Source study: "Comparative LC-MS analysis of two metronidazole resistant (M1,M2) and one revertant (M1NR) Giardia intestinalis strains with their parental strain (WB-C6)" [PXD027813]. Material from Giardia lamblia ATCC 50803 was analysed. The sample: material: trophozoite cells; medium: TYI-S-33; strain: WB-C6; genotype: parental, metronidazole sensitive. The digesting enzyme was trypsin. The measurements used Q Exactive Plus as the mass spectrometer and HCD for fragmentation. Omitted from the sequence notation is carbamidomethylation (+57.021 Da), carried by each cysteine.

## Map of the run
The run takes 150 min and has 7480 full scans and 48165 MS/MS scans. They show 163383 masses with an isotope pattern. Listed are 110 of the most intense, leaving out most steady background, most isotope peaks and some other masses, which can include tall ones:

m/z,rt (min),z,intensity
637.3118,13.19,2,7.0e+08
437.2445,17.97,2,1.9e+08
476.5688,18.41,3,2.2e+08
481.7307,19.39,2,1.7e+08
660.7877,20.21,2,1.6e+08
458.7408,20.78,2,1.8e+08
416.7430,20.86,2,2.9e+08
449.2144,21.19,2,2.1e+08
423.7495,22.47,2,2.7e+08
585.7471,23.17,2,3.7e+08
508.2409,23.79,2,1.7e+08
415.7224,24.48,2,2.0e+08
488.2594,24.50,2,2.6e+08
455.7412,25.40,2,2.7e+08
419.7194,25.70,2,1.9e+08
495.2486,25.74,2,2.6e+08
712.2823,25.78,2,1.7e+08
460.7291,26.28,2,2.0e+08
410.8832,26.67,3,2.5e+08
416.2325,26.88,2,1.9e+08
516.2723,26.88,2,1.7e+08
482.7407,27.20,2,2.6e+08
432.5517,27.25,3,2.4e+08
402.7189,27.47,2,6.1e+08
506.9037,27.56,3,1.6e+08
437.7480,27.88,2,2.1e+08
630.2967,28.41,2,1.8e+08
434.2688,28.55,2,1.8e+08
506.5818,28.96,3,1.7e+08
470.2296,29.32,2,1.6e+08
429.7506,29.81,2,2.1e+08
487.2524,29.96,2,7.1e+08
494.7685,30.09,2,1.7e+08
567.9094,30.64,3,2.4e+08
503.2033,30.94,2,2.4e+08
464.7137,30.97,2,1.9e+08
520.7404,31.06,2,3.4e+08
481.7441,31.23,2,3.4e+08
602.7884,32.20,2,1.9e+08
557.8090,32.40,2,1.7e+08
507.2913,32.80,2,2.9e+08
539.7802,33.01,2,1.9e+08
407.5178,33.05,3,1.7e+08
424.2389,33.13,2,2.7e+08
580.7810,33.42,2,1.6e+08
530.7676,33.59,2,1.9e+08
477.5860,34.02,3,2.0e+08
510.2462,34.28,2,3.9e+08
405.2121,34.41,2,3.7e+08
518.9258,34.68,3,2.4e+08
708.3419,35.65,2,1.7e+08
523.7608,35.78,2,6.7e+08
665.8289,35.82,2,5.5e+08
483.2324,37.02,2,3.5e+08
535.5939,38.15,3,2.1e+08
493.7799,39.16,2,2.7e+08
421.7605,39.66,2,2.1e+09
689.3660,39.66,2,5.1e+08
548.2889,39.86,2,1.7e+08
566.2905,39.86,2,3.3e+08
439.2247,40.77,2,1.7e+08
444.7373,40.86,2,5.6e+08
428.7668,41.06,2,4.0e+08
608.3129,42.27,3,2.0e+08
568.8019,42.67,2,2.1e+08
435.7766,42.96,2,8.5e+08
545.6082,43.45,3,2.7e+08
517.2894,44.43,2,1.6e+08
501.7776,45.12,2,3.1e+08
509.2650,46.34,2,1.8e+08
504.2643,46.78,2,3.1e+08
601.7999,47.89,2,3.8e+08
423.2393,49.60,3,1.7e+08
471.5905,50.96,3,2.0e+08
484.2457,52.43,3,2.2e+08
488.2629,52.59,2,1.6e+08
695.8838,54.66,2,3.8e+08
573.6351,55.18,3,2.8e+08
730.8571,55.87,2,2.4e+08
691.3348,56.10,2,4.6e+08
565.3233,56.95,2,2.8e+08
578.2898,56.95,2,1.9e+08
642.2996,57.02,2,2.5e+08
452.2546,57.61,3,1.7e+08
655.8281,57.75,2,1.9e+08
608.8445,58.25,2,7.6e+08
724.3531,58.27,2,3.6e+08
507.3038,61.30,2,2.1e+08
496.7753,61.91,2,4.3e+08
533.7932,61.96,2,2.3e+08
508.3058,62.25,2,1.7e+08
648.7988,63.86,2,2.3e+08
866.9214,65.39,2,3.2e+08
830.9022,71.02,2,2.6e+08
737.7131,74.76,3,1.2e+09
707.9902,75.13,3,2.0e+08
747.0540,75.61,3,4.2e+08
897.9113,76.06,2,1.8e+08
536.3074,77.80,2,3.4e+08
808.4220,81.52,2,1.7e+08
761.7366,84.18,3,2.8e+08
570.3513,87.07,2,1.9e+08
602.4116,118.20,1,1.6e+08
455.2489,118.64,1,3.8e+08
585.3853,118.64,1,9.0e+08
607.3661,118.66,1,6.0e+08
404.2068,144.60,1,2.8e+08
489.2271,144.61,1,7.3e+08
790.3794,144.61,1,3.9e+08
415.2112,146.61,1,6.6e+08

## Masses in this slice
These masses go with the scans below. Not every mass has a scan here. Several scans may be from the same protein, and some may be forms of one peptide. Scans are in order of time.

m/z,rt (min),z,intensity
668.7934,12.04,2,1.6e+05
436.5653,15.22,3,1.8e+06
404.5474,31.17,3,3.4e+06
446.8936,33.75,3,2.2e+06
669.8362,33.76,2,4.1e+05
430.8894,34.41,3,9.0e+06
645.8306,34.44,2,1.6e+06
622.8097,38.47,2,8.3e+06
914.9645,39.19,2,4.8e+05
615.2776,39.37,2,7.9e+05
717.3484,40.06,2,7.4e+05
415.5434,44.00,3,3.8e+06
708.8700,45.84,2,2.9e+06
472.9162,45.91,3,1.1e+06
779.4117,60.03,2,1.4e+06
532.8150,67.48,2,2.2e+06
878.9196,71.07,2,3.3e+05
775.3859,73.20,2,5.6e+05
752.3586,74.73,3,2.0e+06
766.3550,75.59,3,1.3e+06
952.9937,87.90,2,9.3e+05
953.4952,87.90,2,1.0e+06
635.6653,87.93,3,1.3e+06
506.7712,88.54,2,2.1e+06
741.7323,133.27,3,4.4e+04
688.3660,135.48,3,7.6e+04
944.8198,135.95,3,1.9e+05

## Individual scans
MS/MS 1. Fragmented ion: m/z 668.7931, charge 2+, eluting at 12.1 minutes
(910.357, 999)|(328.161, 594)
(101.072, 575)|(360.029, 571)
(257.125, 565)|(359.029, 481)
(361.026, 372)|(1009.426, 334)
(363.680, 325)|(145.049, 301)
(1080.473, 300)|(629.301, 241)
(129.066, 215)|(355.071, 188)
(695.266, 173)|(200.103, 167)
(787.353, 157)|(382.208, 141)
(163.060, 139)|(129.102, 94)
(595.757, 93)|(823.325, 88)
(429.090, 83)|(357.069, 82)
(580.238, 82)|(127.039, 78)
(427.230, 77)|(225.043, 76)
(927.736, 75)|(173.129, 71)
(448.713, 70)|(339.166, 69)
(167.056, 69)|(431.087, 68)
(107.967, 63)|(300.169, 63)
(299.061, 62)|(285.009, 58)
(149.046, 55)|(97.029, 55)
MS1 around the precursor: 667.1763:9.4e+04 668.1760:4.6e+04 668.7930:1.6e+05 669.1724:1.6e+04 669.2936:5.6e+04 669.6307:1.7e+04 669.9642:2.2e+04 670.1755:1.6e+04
Ion assignments: y5 = 580.238 | y6 = 695.266 | y7 = 823.325 | y8 = 910.357 | y9 = 1009.426 | b2 = 129.066 | b3 = 257.125 | b4 = 328.161 | b5 = 427.230 | y1-H2O = 129.102 | y11-H2O²⁺ = 595.757 | a2 = 101.072 | a4 = 300.169 | int(AQ) = 200.103
Rank 1: GAQAVSQDCSGEK
Certainty: 99%

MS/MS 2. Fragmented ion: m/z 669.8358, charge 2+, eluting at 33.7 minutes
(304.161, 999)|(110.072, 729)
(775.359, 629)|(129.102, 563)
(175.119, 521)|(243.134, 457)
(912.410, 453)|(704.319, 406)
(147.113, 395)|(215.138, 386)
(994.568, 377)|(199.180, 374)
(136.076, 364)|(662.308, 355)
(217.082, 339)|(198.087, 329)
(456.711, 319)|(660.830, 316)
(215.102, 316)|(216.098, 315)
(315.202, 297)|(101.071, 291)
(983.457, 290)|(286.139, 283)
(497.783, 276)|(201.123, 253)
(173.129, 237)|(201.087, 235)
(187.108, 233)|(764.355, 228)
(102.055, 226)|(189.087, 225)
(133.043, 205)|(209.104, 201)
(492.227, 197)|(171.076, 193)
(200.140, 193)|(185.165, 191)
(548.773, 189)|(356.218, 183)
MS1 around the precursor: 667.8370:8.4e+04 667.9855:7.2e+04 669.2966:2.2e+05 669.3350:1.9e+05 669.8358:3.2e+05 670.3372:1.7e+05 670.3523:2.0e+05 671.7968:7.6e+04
Ion assignments: y1 = 175.119 | y2 = 304.161 | y6 = 704.319 | y7 = 775.359 | y8 = 912.410 | y8²⁺ = 456.711 | y9 = 983.457 | y9²⁺ = 492.227 | y10²⁺ = 548.773 | b2 = 243.134 | b3 = 356.218 | a1 = 102.055 | a2 = 215.138 | parent-H2O²⁺ = 660.830 | int(VD-CO) = 187.108 | int(AH) = 209.104 | int(VD) = 215.102 | int(GEV) = 286.139 | imm(H) = 110.072
Rank 1: ELIAHAGEVDER
Certainty: 99%

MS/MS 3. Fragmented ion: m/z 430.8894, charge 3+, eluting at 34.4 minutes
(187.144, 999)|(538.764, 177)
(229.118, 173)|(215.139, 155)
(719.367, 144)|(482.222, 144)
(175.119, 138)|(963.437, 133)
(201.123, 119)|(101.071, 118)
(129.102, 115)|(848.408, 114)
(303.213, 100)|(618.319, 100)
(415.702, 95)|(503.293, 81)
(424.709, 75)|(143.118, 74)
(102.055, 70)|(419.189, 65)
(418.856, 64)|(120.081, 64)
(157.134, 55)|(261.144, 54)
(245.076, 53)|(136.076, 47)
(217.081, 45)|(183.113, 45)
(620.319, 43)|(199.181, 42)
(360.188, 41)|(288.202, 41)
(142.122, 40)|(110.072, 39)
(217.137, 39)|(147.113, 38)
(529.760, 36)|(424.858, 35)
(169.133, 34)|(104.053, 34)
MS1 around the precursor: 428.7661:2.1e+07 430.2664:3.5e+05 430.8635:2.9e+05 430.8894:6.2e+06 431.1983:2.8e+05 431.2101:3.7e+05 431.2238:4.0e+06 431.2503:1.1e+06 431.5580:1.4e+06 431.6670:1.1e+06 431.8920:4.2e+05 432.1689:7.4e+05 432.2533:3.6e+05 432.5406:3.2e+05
Ion assignments: y1 = 175.119 | y2 = 303.213 | y4 = 503.293 | y5 = 618.319 | y6 = 719.367 | y6²⁺ = 360.188 | y7 = 848.408 | y7²⁺ = 424.709 | y8 = 963.437 | y8²⁺ = 482.222 | y9²⁺ = 538.764 | b2 = 215.139 | y7-H2O²⁺ = 415.702 | y9-H2O²⁺ = 529.760 | a2 = 187.144 | int(LD-CO) = 201.123 | int(TD) = 217.081 | int(LD) = 229.118 | int(DE) = 245.076 | imm(E) = 102.055
Rank 1: TILDETDAEKR
Certainty: 99%

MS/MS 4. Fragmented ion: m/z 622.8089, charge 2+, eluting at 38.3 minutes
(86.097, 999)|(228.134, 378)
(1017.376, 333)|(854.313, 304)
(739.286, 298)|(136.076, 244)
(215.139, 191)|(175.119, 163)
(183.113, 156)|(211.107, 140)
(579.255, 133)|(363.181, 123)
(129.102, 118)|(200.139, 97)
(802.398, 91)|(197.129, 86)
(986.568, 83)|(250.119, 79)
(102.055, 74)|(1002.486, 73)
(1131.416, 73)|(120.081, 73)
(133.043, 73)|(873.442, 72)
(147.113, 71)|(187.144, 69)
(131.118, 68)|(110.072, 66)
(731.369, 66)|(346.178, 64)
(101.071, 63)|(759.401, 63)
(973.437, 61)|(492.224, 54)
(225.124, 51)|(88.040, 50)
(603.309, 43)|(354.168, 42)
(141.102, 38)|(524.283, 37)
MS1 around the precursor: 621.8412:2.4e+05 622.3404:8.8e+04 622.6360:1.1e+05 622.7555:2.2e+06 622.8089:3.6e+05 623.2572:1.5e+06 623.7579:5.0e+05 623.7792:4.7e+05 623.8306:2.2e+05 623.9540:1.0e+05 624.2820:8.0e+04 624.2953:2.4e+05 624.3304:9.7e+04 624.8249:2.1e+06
Ion assignments: y1 = 175.119 | y5 = 603.309 | y6 = 731.369 | y7 = 802.398 | y8 = 873.442 | y9 = 1002.486 | b2-H2O = 225.124 | b3-H2O = 354.168 | a1 = 102.055 | a2 = 215.139 | imm(L/I) = 86.097 | imm(D) = 88.040 | imm(Q) = 101.071
Rank 1: EIEAAQDEALR
Certainty: 99%

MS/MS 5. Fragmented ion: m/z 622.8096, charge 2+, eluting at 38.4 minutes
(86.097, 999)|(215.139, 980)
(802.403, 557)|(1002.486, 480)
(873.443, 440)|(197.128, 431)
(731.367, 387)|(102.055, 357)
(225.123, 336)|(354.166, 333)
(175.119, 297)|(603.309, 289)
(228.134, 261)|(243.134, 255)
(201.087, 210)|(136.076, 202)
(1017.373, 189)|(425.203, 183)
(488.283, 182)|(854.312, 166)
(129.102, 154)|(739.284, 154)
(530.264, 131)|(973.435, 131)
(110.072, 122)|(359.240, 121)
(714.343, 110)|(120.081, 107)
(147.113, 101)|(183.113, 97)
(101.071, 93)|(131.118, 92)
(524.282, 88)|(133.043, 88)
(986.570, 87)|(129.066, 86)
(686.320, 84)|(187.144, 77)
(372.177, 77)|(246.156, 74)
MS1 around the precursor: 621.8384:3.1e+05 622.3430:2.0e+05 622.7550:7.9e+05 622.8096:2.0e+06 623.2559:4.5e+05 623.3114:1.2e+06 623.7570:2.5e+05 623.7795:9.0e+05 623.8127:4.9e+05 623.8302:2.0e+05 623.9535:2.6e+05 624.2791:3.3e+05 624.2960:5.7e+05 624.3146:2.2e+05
The same precursor as scan 4 and at about the same time. Shared peaks include that scan's y1, y5, y6, y7, y8 and y9.
Ion assignments: y1 = 175.119 | y3 = 359.240 | y4 = 488.283 | y5 = 603.309 | y6 = 731.367 | y7 = 802.403 | y8 = 873.443 | y9 = 1002.486 | b2 = 243.134 | b3 = 372.177 | y6-NH3 = 714.343 | b2-H2O = 225.123 | b3-H2O = 354.166 | b4-H2O = 425.203 | a1 = 102.055 | a2 = 215.139 | int(EA) = 201.087 | imm(L/I) = 86.097 | imm(Q) = 101.071
Rank 1: EIEAAQDEALR
Certainty: 99%

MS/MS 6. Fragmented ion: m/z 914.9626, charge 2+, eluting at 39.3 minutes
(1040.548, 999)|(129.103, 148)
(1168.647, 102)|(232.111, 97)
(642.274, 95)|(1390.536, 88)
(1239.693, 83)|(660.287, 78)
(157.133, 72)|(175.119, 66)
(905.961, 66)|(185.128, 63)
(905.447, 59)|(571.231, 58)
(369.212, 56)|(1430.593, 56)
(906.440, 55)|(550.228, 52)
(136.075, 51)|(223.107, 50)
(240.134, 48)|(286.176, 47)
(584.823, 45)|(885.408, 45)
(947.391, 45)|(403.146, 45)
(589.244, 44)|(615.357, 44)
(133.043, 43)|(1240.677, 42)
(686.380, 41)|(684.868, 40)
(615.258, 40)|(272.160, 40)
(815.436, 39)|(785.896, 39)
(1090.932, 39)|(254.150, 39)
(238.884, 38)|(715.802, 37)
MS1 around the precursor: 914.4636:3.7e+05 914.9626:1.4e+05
Ion assignments: y1 = 175.119 | y5 = 615.357 | y7 = 815.436 | y9 = 1040.548 | y10 = 1168.647 | y10²⁺ = 584.823 | y11 = 1239.693 | y12²⁺ = 684.868 | y14²⁺ = 785.896 | b6 = 589.244 | b7 = 660.287 | b3-H2O = 240.134 | b6-H2O = 571.231 | b7-H2O = 642.274 | parent-H2O²⁺ = 905.447 | parent-NH3²⁺ = 905.961 | int(LA-CO) = 157.133 | int(LA) = 185.128 | int(SDEA) = 403.146
Rank 1: GSLSDEAKPQAEQQLAR as its M+1 isotope
Certainty: 99%

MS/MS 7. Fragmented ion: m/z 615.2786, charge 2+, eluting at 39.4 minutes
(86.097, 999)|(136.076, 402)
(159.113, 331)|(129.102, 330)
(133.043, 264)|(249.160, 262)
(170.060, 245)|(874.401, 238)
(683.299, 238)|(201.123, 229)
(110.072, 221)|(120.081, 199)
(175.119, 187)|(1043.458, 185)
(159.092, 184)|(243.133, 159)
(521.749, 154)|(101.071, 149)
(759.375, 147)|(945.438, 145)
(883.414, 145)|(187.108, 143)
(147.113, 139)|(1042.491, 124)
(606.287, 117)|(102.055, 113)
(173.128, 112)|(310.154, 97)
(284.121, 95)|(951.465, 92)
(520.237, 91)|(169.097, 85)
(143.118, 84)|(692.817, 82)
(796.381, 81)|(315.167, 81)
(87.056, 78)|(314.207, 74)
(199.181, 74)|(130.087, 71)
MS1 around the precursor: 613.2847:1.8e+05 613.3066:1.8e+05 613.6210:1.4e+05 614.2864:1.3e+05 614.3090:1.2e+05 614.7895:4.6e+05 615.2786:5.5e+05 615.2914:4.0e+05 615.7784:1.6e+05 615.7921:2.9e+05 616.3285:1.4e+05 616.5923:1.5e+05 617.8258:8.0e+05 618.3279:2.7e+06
Ion assignments: y1 = 175.119 | y4 = 520.237 | y5 = 683.299 | y6 = 796.381 | y7 = 883.414 | b2 = 187.108 | b2-H2O = 169.097 | a2 = 159.113 | imm(L/I) = 86.097 | imm(E) = 102.055 | imm(C(cam)) = 133.043 | imm(Y) = 136.076
Rank 1: SVCSIYSEER
Certainty: 99%

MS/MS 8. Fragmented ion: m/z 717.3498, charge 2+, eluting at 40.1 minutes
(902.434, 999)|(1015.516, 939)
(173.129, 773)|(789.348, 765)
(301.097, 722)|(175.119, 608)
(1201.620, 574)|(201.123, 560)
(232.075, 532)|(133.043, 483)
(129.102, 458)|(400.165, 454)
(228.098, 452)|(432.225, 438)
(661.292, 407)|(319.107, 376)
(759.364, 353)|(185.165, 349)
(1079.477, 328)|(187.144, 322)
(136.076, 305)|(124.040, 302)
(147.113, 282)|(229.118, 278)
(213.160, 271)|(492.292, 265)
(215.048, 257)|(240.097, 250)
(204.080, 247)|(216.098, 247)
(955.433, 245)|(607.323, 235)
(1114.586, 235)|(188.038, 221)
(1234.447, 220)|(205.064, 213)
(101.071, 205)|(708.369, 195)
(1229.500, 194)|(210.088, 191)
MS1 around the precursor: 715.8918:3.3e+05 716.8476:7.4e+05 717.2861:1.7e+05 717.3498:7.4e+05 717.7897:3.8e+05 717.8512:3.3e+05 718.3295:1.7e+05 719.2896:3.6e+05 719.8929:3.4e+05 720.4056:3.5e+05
Ion assignments: y1 = 175.119 | y3 = 432.225 | y5 = 661.292 | y6 = 789.348 | y7 = 902.434 | y8 = 1015.516 | y9 = 1114.586 | y10 = 1201.620 | b2 = 232.075 | b3 = 319.107 | b3-H2O = 301.097 | b4-H2O = 400.165 | a2 = 204.080 | int(VL-CO) = 185.165 | int(VL) = 213.160 | imm(Q) = 101.071 | imm(C(cam)) = 133.043
Rank 1: ACSVLLQNDQER as its M+1 isotope
Certainty: 99%

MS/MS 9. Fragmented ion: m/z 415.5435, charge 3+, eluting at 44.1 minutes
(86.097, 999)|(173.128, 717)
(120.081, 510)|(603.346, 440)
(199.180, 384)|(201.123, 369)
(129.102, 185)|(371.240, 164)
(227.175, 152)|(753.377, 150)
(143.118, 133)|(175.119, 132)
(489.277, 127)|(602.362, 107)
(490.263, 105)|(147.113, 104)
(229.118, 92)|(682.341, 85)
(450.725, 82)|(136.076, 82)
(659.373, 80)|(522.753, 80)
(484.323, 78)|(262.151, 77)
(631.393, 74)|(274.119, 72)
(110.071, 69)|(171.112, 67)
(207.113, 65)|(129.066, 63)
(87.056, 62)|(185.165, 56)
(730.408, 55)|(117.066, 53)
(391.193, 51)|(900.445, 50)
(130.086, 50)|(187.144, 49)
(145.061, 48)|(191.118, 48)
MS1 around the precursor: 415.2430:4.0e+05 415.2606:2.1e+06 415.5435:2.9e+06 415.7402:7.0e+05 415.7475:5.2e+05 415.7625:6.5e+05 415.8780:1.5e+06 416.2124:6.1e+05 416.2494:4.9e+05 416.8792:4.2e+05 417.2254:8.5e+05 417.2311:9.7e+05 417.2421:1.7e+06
Ion assignments: y1 = 147.113 | y5 = 682.341 | y6 = 753.377 | y7 = 900.445 | y7²⁺ = 450.725 | y9²⁺ = 522.753 | b2 = 201.123 | y1-H2O = 129.102 | y1-NH3 = 130.086 | a2 = 173.128 | int(GS-CO) = 117.066 | int(LG-CO) = 143.118 | int(GS) = 145.061 | int(LG) = 171.112 | imm(L/I) = 86.097 | imm(F) = 120.081 | imm(Y) = 136.076
Rank 1: SLGSFADEYKK
Certainty: 99%

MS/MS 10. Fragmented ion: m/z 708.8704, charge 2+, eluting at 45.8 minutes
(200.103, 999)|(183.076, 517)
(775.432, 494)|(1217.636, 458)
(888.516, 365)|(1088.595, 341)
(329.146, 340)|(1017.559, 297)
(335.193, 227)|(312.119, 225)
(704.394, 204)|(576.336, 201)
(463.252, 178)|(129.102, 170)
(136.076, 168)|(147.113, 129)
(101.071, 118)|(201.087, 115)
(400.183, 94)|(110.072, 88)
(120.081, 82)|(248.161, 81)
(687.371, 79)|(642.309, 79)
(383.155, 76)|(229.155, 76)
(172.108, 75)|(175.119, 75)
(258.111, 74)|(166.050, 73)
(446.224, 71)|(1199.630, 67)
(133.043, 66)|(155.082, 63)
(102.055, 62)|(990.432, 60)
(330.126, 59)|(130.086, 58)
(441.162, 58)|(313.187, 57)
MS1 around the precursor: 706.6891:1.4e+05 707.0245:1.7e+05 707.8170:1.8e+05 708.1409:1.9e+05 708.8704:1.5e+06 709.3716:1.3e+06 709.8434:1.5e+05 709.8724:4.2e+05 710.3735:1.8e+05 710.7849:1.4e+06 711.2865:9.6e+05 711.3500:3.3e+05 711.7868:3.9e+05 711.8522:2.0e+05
Ion assignments: y1 = 147.113 | y2 = 248.161 | y3 = 335.193 | y4 = 463.252 | y5 = 576.336 | y6 = 704.394 | y7 = 775.432 | y8 = 888.516 | y9 = 1017.559 | y10 = 1088.595 | y11 = 1217.636 | b2 = 200.103 | b3 = 329.146 | b4 = 400.183 | b6 = 642.309 | y1-H2O = 129.102 | y1-NH3 = 130.086 | y4-NH3 = 446.224 | y6-NH3 = 687.371 | y11-H2O = 1199.630 | b2-NH3 = 183.076 | b3-NH3 = 312.119 | b4-NH3 = 383.155 | a2 = 172.108 | int(EA) = 201.087 | int(LAQ) = 313.187 | imm(Q) = 101.071 | imm(E) = 102.055
Rank 1: AQEAELAQLQSTK
Certainty: 99%

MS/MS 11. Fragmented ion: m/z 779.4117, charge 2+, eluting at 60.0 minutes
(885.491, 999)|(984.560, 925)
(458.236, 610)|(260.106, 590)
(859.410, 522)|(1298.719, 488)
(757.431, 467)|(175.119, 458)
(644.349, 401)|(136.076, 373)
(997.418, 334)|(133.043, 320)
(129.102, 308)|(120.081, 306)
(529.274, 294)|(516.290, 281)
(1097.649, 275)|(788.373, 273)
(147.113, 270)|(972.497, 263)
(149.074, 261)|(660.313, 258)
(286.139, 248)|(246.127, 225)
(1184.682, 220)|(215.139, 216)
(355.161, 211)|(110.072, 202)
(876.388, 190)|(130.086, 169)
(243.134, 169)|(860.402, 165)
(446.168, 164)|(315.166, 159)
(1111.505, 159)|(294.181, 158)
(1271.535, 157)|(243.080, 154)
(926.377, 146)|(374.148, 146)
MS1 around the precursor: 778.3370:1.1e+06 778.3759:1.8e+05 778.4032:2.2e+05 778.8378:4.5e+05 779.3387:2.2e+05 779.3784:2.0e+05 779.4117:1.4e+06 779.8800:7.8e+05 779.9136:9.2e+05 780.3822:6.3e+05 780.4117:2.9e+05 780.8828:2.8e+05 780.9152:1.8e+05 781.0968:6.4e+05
Ion assignments: y1 = 175.119 | y4 = 516.290 | y5 = 644.349 | y6 = 757.431 | y7 = 885.491 | y8 = 984.560 | y9 = 1097.649 | y10 = 1184.682 | y11 = 1298.719 | b2 = 260.106 | b3 = 374.148 | b2-NH3 = 243.080 | int(NSL) = 315.166
Rank 1: MQNSLVQLQNQVR
Certainty: 99%

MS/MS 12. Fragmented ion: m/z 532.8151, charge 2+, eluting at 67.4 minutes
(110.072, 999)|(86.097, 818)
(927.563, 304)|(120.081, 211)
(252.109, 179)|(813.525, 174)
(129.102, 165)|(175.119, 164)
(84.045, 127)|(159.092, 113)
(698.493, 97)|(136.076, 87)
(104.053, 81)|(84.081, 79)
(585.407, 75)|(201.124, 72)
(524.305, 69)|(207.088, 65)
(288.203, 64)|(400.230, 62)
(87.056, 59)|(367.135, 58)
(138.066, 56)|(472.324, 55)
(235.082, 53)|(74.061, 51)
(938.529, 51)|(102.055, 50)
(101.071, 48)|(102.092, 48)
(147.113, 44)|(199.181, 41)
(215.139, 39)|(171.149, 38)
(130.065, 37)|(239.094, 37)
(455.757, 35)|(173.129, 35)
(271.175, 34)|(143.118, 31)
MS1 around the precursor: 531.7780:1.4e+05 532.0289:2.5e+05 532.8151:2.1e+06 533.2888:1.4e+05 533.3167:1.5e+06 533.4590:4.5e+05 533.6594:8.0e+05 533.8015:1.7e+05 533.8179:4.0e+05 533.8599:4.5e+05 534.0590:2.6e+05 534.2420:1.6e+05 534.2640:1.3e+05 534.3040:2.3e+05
Ion assignments: y1 = 175.119 | y2 = 288.203 | y4 = 472.324 | y5 = 585.407 | y6 = 698.493 | y7 = 813.525 | y8 = 927.563 | b2 = 252.109 | b3 = 367.135 | y2-NH3 = 271.175 | b2-NH3 = 235.082 | parent-NH3²⁺ = 524.305 | imm(L/I) = 86.097 | imm(N) = 87.056 | imm(H) = 110.072
Rank 1: HNDLLAILR
Certainty: 99%

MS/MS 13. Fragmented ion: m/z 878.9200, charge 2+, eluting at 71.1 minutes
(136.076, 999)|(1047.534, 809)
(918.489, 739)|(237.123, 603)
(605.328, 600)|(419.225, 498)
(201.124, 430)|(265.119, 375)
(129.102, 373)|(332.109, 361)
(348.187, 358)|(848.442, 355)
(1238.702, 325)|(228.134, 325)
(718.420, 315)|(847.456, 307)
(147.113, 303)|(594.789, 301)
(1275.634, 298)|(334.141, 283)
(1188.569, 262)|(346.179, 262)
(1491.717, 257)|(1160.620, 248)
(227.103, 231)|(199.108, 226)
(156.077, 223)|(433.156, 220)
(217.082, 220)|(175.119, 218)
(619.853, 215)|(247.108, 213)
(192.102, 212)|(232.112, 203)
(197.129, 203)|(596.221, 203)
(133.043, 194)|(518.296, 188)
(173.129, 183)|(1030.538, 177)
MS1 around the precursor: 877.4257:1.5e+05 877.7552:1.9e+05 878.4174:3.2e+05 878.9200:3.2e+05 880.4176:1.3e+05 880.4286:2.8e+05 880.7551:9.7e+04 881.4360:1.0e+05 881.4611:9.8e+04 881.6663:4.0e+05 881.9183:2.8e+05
Ion assignments: y1 = 147.113 | y3 = 348.187 | y4 = 419.225 | y5 = 518.296 | y6 = 605.328 | y8 = 847.456 | y9 = 918.489 | y10 = 1047.534 | y11 = 1160.620 | y12 = 1275.634 | y14 = 1491.717 | b2 = 265.119 | b5 = 596.221 | y1-H2O = 129.102 | b2-H2O = 247.108 | b3-H2O = 334.141 | a2 = 237.123 | int(IS-CO) = 173.129 | int(IS) = 201.124 | int(SE) = 217.082 | int(SED) = 332.109 | int(TSED) = 433.156 | imm(Y) = 136.076
Rank 1: YTSEDIEAEISVANSK as its M+1 isotope
Certainty: 99%

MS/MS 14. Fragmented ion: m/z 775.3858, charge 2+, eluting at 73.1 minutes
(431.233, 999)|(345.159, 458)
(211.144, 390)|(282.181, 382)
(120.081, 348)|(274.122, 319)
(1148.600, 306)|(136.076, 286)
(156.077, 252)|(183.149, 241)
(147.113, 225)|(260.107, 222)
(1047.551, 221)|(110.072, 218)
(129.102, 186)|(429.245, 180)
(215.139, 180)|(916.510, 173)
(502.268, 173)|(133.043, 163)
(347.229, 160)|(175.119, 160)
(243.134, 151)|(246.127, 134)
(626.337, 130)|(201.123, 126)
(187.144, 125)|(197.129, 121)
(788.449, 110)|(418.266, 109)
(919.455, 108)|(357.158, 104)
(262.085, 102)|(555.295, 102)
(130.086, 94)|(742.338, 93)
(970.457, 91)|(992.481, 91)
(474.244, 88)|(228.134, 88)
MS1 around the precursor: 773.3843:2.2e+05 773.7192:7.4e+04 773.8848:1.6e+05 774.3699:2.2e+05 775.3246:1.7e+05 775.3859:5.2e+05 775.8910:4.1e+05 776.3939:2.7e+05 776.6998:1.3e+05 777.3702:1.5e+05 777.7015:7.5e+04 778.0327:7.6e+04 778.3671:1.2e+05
Ion assignments: y1 = 147.113 | y3 = 347.229 | y4 = 418.266 | y7 = 788.449 | y8 = 916.510 | y9 = 1047.551 | y10 = 1148.600 | b3 = 274.122 | y1-H2O = 129.102 | y1-NH3 = 130.086 | a3 = 246.127
Rank 1: AAMQTMQEQLASLK
Certainty: 99%

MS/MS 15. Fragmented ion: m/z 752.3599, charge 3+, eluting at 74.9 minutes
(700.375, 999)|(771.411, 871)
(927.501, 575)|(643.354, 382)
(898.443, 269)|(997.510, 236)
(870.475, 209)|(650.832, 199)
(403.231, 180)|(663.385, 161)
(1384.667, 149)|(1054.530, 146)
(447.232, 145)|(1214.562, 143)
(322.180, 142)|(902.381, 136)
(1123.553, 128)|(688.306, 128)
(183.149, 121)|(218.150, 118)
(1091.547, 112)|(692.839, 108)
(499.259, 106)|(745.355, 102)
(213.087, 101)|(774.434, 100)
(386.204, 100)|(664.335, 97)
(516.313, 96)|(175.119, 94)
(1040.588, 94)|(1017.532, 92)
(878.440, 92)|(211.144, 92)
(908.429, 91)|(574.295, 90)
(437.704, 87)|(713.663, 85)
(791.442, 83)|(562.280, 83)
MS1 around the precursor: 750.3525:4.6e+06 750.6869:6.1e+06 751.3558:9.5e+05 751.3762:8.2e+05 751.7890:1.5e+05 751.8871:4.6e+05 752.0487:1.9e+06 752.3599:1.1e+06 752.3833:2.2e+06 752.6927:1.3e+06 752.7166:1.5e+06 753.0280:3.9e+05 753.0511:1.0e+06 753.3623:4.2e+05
Ion assignments: nothing assigned
Rank 1: unassigned

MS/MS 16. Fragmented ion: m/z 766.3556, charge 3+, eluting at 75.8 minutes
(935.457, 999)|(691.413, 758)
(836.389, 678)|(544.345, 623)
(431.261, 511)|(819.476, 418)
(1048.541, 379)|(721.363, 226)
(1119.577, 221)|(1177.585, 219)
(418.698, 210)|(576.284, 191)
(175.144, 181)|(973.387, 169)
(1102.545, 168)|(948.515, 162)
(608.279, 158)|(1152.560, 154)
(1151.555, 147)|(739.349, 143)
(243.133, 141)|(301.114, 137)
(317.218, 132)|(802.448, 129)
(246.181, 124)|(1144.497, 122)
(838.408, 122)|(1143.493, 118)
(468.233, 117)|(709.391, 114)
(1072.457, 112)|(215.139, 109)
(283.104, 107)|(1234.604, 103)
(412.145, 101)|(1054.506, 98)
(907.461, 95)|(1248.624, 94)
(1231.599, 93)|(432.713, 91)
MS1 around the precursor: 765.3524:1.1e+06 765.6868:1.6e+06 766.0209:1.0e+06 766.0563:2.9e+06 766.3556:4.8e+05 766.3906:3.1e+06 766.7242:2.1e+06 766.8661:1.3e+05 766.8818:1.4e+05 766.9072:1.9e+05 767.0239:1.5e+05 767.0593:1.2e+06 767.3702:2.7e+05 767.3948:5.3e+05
Ion assignments: y7 = 709.391 | y10 = 1054.506 | y11 = 1151.555 | y11²⁺ = 576.284 | b8 = 973.387 | b9 = 1072.457 | b10 = 1143.493 | b10 13C = 1144.497 | y11 13C = 1152.560
Rank 1: SEDEHLDFVAPSEEGYAALSK as its M+3 isotope
Certainty: 85%

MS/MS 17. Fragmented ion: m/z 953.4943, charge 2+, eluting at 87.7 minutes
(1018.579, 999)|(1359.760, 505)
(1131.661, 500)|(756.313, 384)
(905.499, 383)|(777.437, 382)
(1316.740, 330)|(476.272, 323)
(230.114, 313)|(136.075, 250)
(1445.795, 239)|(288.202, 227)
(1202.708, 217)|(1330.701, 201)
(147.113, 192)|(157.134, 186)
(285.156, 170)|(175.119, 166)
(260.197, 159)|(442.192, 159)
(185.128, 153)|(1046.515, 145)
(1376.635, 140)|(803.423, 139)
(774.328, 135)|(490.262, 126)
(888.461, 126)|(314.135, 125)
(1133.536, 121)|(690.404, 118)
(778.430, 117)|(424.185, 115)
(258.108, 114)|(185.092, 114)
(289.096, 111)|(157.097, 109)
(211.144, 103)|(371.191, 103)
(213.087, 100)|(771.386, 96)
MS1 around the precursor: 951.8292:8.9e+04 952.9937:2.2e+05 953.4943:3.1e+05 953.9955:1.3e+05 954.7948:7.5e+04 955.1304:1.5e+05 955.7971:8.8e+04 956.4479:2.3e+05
Ion assignments: y1 = 147.113 | y2 = 260.197 | y4 = 476.272 | y6 = 690.404 | y7 = 777.437 | y8 = 905.499 | y9 = 1018.579 | y10 = 1131.661 | y11 = 1202.708 | y12 = 1316.740 | y13 = 1445.795 | b7 = 774.328 | b2-H2O = 213.087 | b3-H2O = 314.135 | b4-H2O = 442.192 | b7-H2O = 756.313 | int(AI-CO) = 157.134 | int(AI) = 185.128 | int(TQ) = 230.114 | int(QE) = 258.108
Rank 1: ETTQENAILQSTISELK as its M+1 isotope
Certainty: 99%

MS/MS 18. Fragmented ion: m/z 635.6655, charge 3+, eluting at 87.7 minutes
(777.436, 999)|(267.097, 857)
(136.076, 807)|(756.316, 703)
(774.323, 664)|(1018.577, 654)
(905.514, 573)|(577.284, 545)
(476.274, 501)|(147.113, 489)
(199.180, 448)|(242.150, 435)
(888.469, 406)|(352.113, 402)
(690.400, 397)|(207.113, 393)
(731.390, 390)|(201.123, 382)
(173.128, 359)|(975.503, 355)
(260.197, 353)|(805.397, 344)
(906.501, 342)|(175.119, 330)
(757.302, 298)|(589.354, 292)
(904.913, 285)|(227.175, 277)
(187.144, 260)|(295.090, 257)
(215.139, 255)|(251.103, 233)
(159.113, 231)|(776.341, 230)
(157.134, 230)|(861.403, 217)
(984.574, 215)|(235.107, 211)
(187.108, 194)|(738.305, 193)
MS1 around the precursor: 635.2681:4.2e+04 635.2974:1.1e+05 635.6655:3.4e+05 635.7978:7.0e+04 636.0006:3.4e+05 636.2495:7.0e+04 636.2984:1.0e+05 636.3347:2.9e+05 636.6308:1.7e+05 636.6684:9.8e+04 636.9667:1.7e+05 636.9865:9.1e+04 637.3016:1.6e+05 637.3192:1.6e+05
Ion assignments: y1 = 147.113 | y2 = 260.197 | y4 = 476.274 | y5 = 589.354 | y6 = 690.400 | y7 = 777.436 | y9 = 1018.577 | y16²⁺ = 888.469 | b7 = 774.323 | b7-H2O = 756.316 | b7-NH3 = 757.302
Rank 1: ETTQENAILQSTISELK
Certainty: 99%

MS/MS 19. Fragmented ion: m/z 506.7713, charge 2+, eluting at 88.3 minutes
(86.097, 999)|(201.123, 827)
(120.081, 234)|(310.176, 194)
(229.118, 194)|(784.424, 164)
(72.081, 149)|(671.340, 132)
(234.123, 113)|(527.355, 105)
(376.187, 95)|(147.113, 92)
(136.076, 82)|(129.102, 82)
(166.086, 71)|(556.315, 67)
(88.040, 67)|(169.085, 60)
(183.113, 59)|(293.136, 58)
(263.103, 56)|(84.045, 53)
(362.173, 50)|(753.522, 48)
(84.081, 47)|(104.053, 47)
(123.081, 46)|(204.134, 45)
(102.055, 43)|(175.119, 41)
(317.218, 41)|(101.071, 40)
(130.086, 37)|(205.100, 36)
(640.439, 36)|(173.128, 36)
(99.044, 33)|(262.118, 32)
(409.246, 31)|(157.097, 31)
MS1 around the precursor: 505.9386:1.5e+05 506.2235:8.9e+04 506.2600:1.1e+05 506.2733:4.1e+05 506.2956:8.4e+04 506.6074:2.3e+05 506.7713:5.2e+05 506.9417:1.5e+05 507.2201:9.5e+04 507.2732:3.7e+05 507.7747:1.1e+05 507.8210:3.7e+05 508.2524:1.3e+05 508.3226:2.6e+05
Ion assignments: y1 = 147.113 | y2 = 310.176 | y3 = 409.246 | y4 = 556.315 | y5 = 671.340 | y6 = 784.424 | b2 = 229.118 | y1-H2O = 129.102 | y1-NH3 = 130.086 | a1 = 88.040 | a2 = 201.123 | int(DF) = 263.103 | int(DFV) = 362.173 | int(IDF) = 376.187 | imm(V) = 72.081 | imm(K-NH3) = 84.081 | imm(L/I) = 86.097 | imm(F) = 120.081 | imm(Y) = 136.076
Rank 1: DLIDFVYK
Certainty: 99%

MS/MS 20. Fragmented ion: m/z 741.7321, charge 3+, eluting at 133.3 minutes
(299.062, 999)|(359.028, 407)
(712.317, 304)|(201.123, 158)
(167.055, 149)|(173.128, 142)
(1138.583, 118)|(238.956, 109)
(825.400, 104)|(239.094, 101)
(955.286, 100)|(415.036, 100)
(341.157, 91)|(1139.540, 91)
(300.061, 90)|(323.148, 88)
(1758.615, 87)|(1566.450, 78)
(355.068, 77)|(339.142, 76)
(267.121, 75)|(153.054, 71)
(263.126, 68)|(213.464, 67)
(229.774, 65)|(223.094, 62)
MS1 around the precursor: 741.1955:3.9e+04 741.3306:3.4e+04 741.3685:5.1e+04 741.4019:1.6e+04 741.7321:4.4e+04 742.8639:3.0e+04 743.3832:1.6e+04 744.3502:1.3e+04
Ion assignments: y6 = 712.317 | y7 = 825.400 | y10 = 1138.583 | b2 = 201.123 | a2 = 173.128
Rank 1: SLLESISLLQAELITDDFSK as its M+1 isotope
Certainty: 60%

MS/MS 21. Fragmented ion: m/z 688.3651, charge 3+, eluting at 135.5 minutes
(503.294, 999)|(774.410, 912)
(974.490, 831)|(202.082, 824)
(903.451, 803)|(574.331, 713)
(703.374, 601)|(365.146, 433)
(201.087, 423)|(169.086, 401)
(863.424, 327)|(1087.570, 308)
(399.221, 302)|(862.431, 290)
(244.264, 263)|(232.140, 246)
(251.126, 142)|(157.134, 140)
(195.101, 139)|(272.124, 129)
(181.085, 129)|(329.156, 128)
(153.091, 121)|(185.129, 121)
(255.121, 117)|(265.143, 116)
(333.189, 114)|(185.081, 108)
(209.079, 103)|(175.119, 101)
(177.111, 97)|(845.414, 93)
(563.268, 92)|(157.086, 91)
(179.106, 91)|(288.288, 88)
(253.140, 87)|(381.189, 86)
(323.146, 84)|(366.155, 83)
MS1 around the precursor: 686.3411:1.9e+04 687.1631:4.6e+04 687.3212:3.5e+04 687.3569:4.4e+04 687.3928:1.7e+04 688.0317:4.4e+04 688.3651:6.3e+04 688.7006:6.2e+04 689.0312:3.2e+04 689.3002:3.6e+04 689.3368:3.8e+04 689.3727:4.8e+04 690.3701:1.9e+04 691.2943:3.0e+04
Ion assignments: y1 = 175.119 | y2 = 232.140 | y3 = 333.189 | y5 = 503.294 | y6 = 574.331 | y7 = 703.374 | y8 = 774.410 | y9 = 903.451 | y10 = 974.490 | y11 = 1087.570 | b2 = 202.082 | b3 = 365.146 | b8 = 862.431 | int(AI-CO) = 157.134 | int(AI) = 185.129 | int(AE) = 201.087 | int(AEA) = 272.124 | int(DIVA) = 399.221
Rank 1: SNYVDIVAILAEAEAGLTGR as its M+1 isotope
Certainty: 99%

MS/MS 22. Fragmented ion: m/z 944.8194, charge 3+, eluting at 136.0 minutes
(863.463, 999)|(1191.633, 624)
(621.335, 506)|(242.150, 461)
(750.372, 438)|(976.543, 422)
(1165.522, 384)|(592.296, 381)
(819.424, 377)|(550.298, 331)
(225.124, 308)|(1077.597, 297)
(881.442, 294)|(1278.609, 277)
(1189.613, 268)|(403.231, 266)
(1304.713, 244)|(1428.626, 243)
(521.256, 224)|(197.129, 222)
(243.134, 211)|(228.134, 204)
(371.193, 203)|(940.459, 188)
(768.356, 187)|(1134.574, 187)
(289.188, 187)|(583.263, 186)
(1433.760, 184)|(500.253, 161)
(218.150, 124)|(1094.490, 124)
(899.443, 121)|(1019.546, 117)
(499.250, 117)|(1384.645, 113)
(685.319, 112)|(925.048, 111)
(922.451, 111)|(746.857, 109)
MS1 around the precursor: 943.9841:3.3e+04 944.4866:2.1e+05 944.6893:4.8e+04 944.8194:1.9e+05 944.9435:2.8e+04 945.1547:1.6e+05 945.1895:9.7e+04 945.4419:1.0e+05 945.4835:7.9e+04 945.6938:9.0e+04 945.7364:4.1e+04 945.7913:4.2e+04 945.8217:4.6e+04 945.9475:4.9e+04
Ion assignments: y2 = 218.150 | y3 = 289.188 | y4 = 403.231 | y5 = 550.298 | y6 = 621.335 | y7 = 750.372 | y8 = 863.463 | y9 = 976.543 | y10 = 1077.597 | y11 = 1191.633 | y12 = 1304.713 | y13 = 1433.760 | b2 = 242.150 | b3 = 371.193 | b4 = 499.250 | b6 = 685.319 | b8 = 899.443 | b2-NH3 = 225.124 | b7-H2O = 768.356 | b8-H2O = 881.442 | int(NL) = 228.134 | int(EL) = 243.134 | b4 13C = 500.253
Rank 1: IQEQDATISNLNAELNTILEAFNAAK as its M+1 isotope
Certainty: 98%

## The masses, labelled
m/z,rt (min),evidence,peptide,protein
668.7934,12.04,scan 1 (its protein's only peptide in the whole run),GAQAVSQDCSGEK,Uncharacterized protein (A8B7Y8) (rests on one peptide)
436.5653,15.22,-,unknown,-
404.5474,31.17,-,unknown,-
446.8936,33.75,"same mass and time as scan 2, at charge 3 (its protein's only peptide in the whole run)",ELIAHAGEVDER,Ankyrin repeat protein 1 (A8BHY1) (rests on one peptide)
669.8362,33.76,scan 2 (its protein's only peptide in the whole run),ELIAHAGEVDER,Ankyrin repeat protein 1 (A8BHY1) (rests on one peptide)
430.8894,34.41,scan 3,TILDETDAEKR,Ankyrin repeat protein 1 (A0A644F2F6)
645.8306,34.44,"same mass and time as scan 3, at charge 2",TILDETDAEKR,Ankyrin repeat protein 1 (A0A644F2F6)
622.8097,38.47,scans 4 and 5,EIEAAQDEALR,Ankyrin repeat protein 1 (A0A644F2F6)
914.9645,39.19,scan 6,GSLSDEAKPQAEQQLAR as its M+1 isotope,Ankyrin repeat protein 1 (A0A644F2F6)
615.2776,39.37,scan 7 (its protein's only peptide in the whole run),SVCSIYSEER,Uncharacterized protein (A0A644EZ31) (rests on one peptide)
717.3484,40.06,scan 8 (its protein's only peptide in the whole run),ACSVLLQNDQER as its M+1 isotope,Ankyrin repeat protein 1 (A8BHY1) (rests on one peptide)
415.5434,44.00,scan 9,SLGSFADEYKK,Ankyrin repeat protein 1 (A0A644F2F6)
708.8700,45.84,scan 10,AQEAELAQLQSTK,Ankyrin repeat protein 1 (A0A644F2F6)
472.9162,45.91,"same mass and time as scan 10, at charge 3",AQEAELAQLQSTK,Ankyrin repeat protein 1 (A0A644F2F6)
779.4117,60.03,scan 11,MQNSLVQLQNQVR,Ankyrin repeat protein 1 (A0A644F2F6)
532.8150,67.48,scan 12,HNDLLAILR,Ankyrin repeat protein 1 (A0A644F2F6)
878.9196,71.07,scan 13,YTSEDIEAEISVANSK as its M+1 isotope,Ankyrin repeat protein 1 (A0A644F2F6)
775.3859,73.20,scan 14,AAMQTMQEQLASLK,Ankyrin repeat protein 1 (A0A644F2F6)
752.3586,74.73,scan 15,unknown,-
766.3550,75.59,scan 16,SEDEHLDFVAPSEEGYAALSK as its M+3 isotope,Ankyrin repeat protein 1 (A0A644F2F6)
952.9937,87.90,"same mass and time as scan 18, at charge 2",ETTQENAILQSTISELK,Ankyrin repeat protein 1 (A0A644F2F6)
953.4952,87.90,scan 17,ETTQENAILQSTISELK as its M+1 isotope,Ankyrin repeat protein 1 (A0A644F2F6)
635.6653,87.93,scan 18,ETTQENAILQSTISELK,Ankyrin repeat protein 1 (A0A644F2F6)
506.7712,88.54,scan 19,DLIDFVYK,Ankyrin repeat protein 1 (A0A644F2F6)
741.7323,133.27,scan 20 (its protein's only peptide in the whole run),SLLESISLLQAELITDDFSK as its M+1 isotope (uncertain),"Ankyrin repeat protein 1 (A8BHY1), if the peptide is right (rests on one peptide)"
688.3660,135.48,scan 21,SNYVDIVAILAEAEAGLTGR as its M+1 isotope,Ankyrin repeat protein 1 (A0A644F2F6)
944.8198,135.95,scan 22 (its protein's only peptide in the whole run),IQEQDATISNLNAELNTILEAFNAAK as its M+1 isotope,Ankyrin repeat protein 1 (A8BHY1) (rests on one peptide)

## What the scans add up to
- Scans 2, 8 and 22: 3 peptides of Ankyrin repeat protein 1 (GL50803_0093011, A8BHY1). These scans cover residues 80-91, 494-519 and 851-862 of its 1042 residues. Scan 20 may belong here too.
- Scans 3, 4, 5, 6, 9, 10, 11, 12, 13, 14, 16, 17, 18, 19 and 21: 13 peptides of Ankyrin repeat protein 1 (GL50803_0013766, A0A644F2F6). These scans cover residues 43-62, 151-166, 238-258, 281-291, 303-311, 327-347, 355-367, 418-434, 442-452, 574-584, 606-622 and 661-674 of its 819 residues.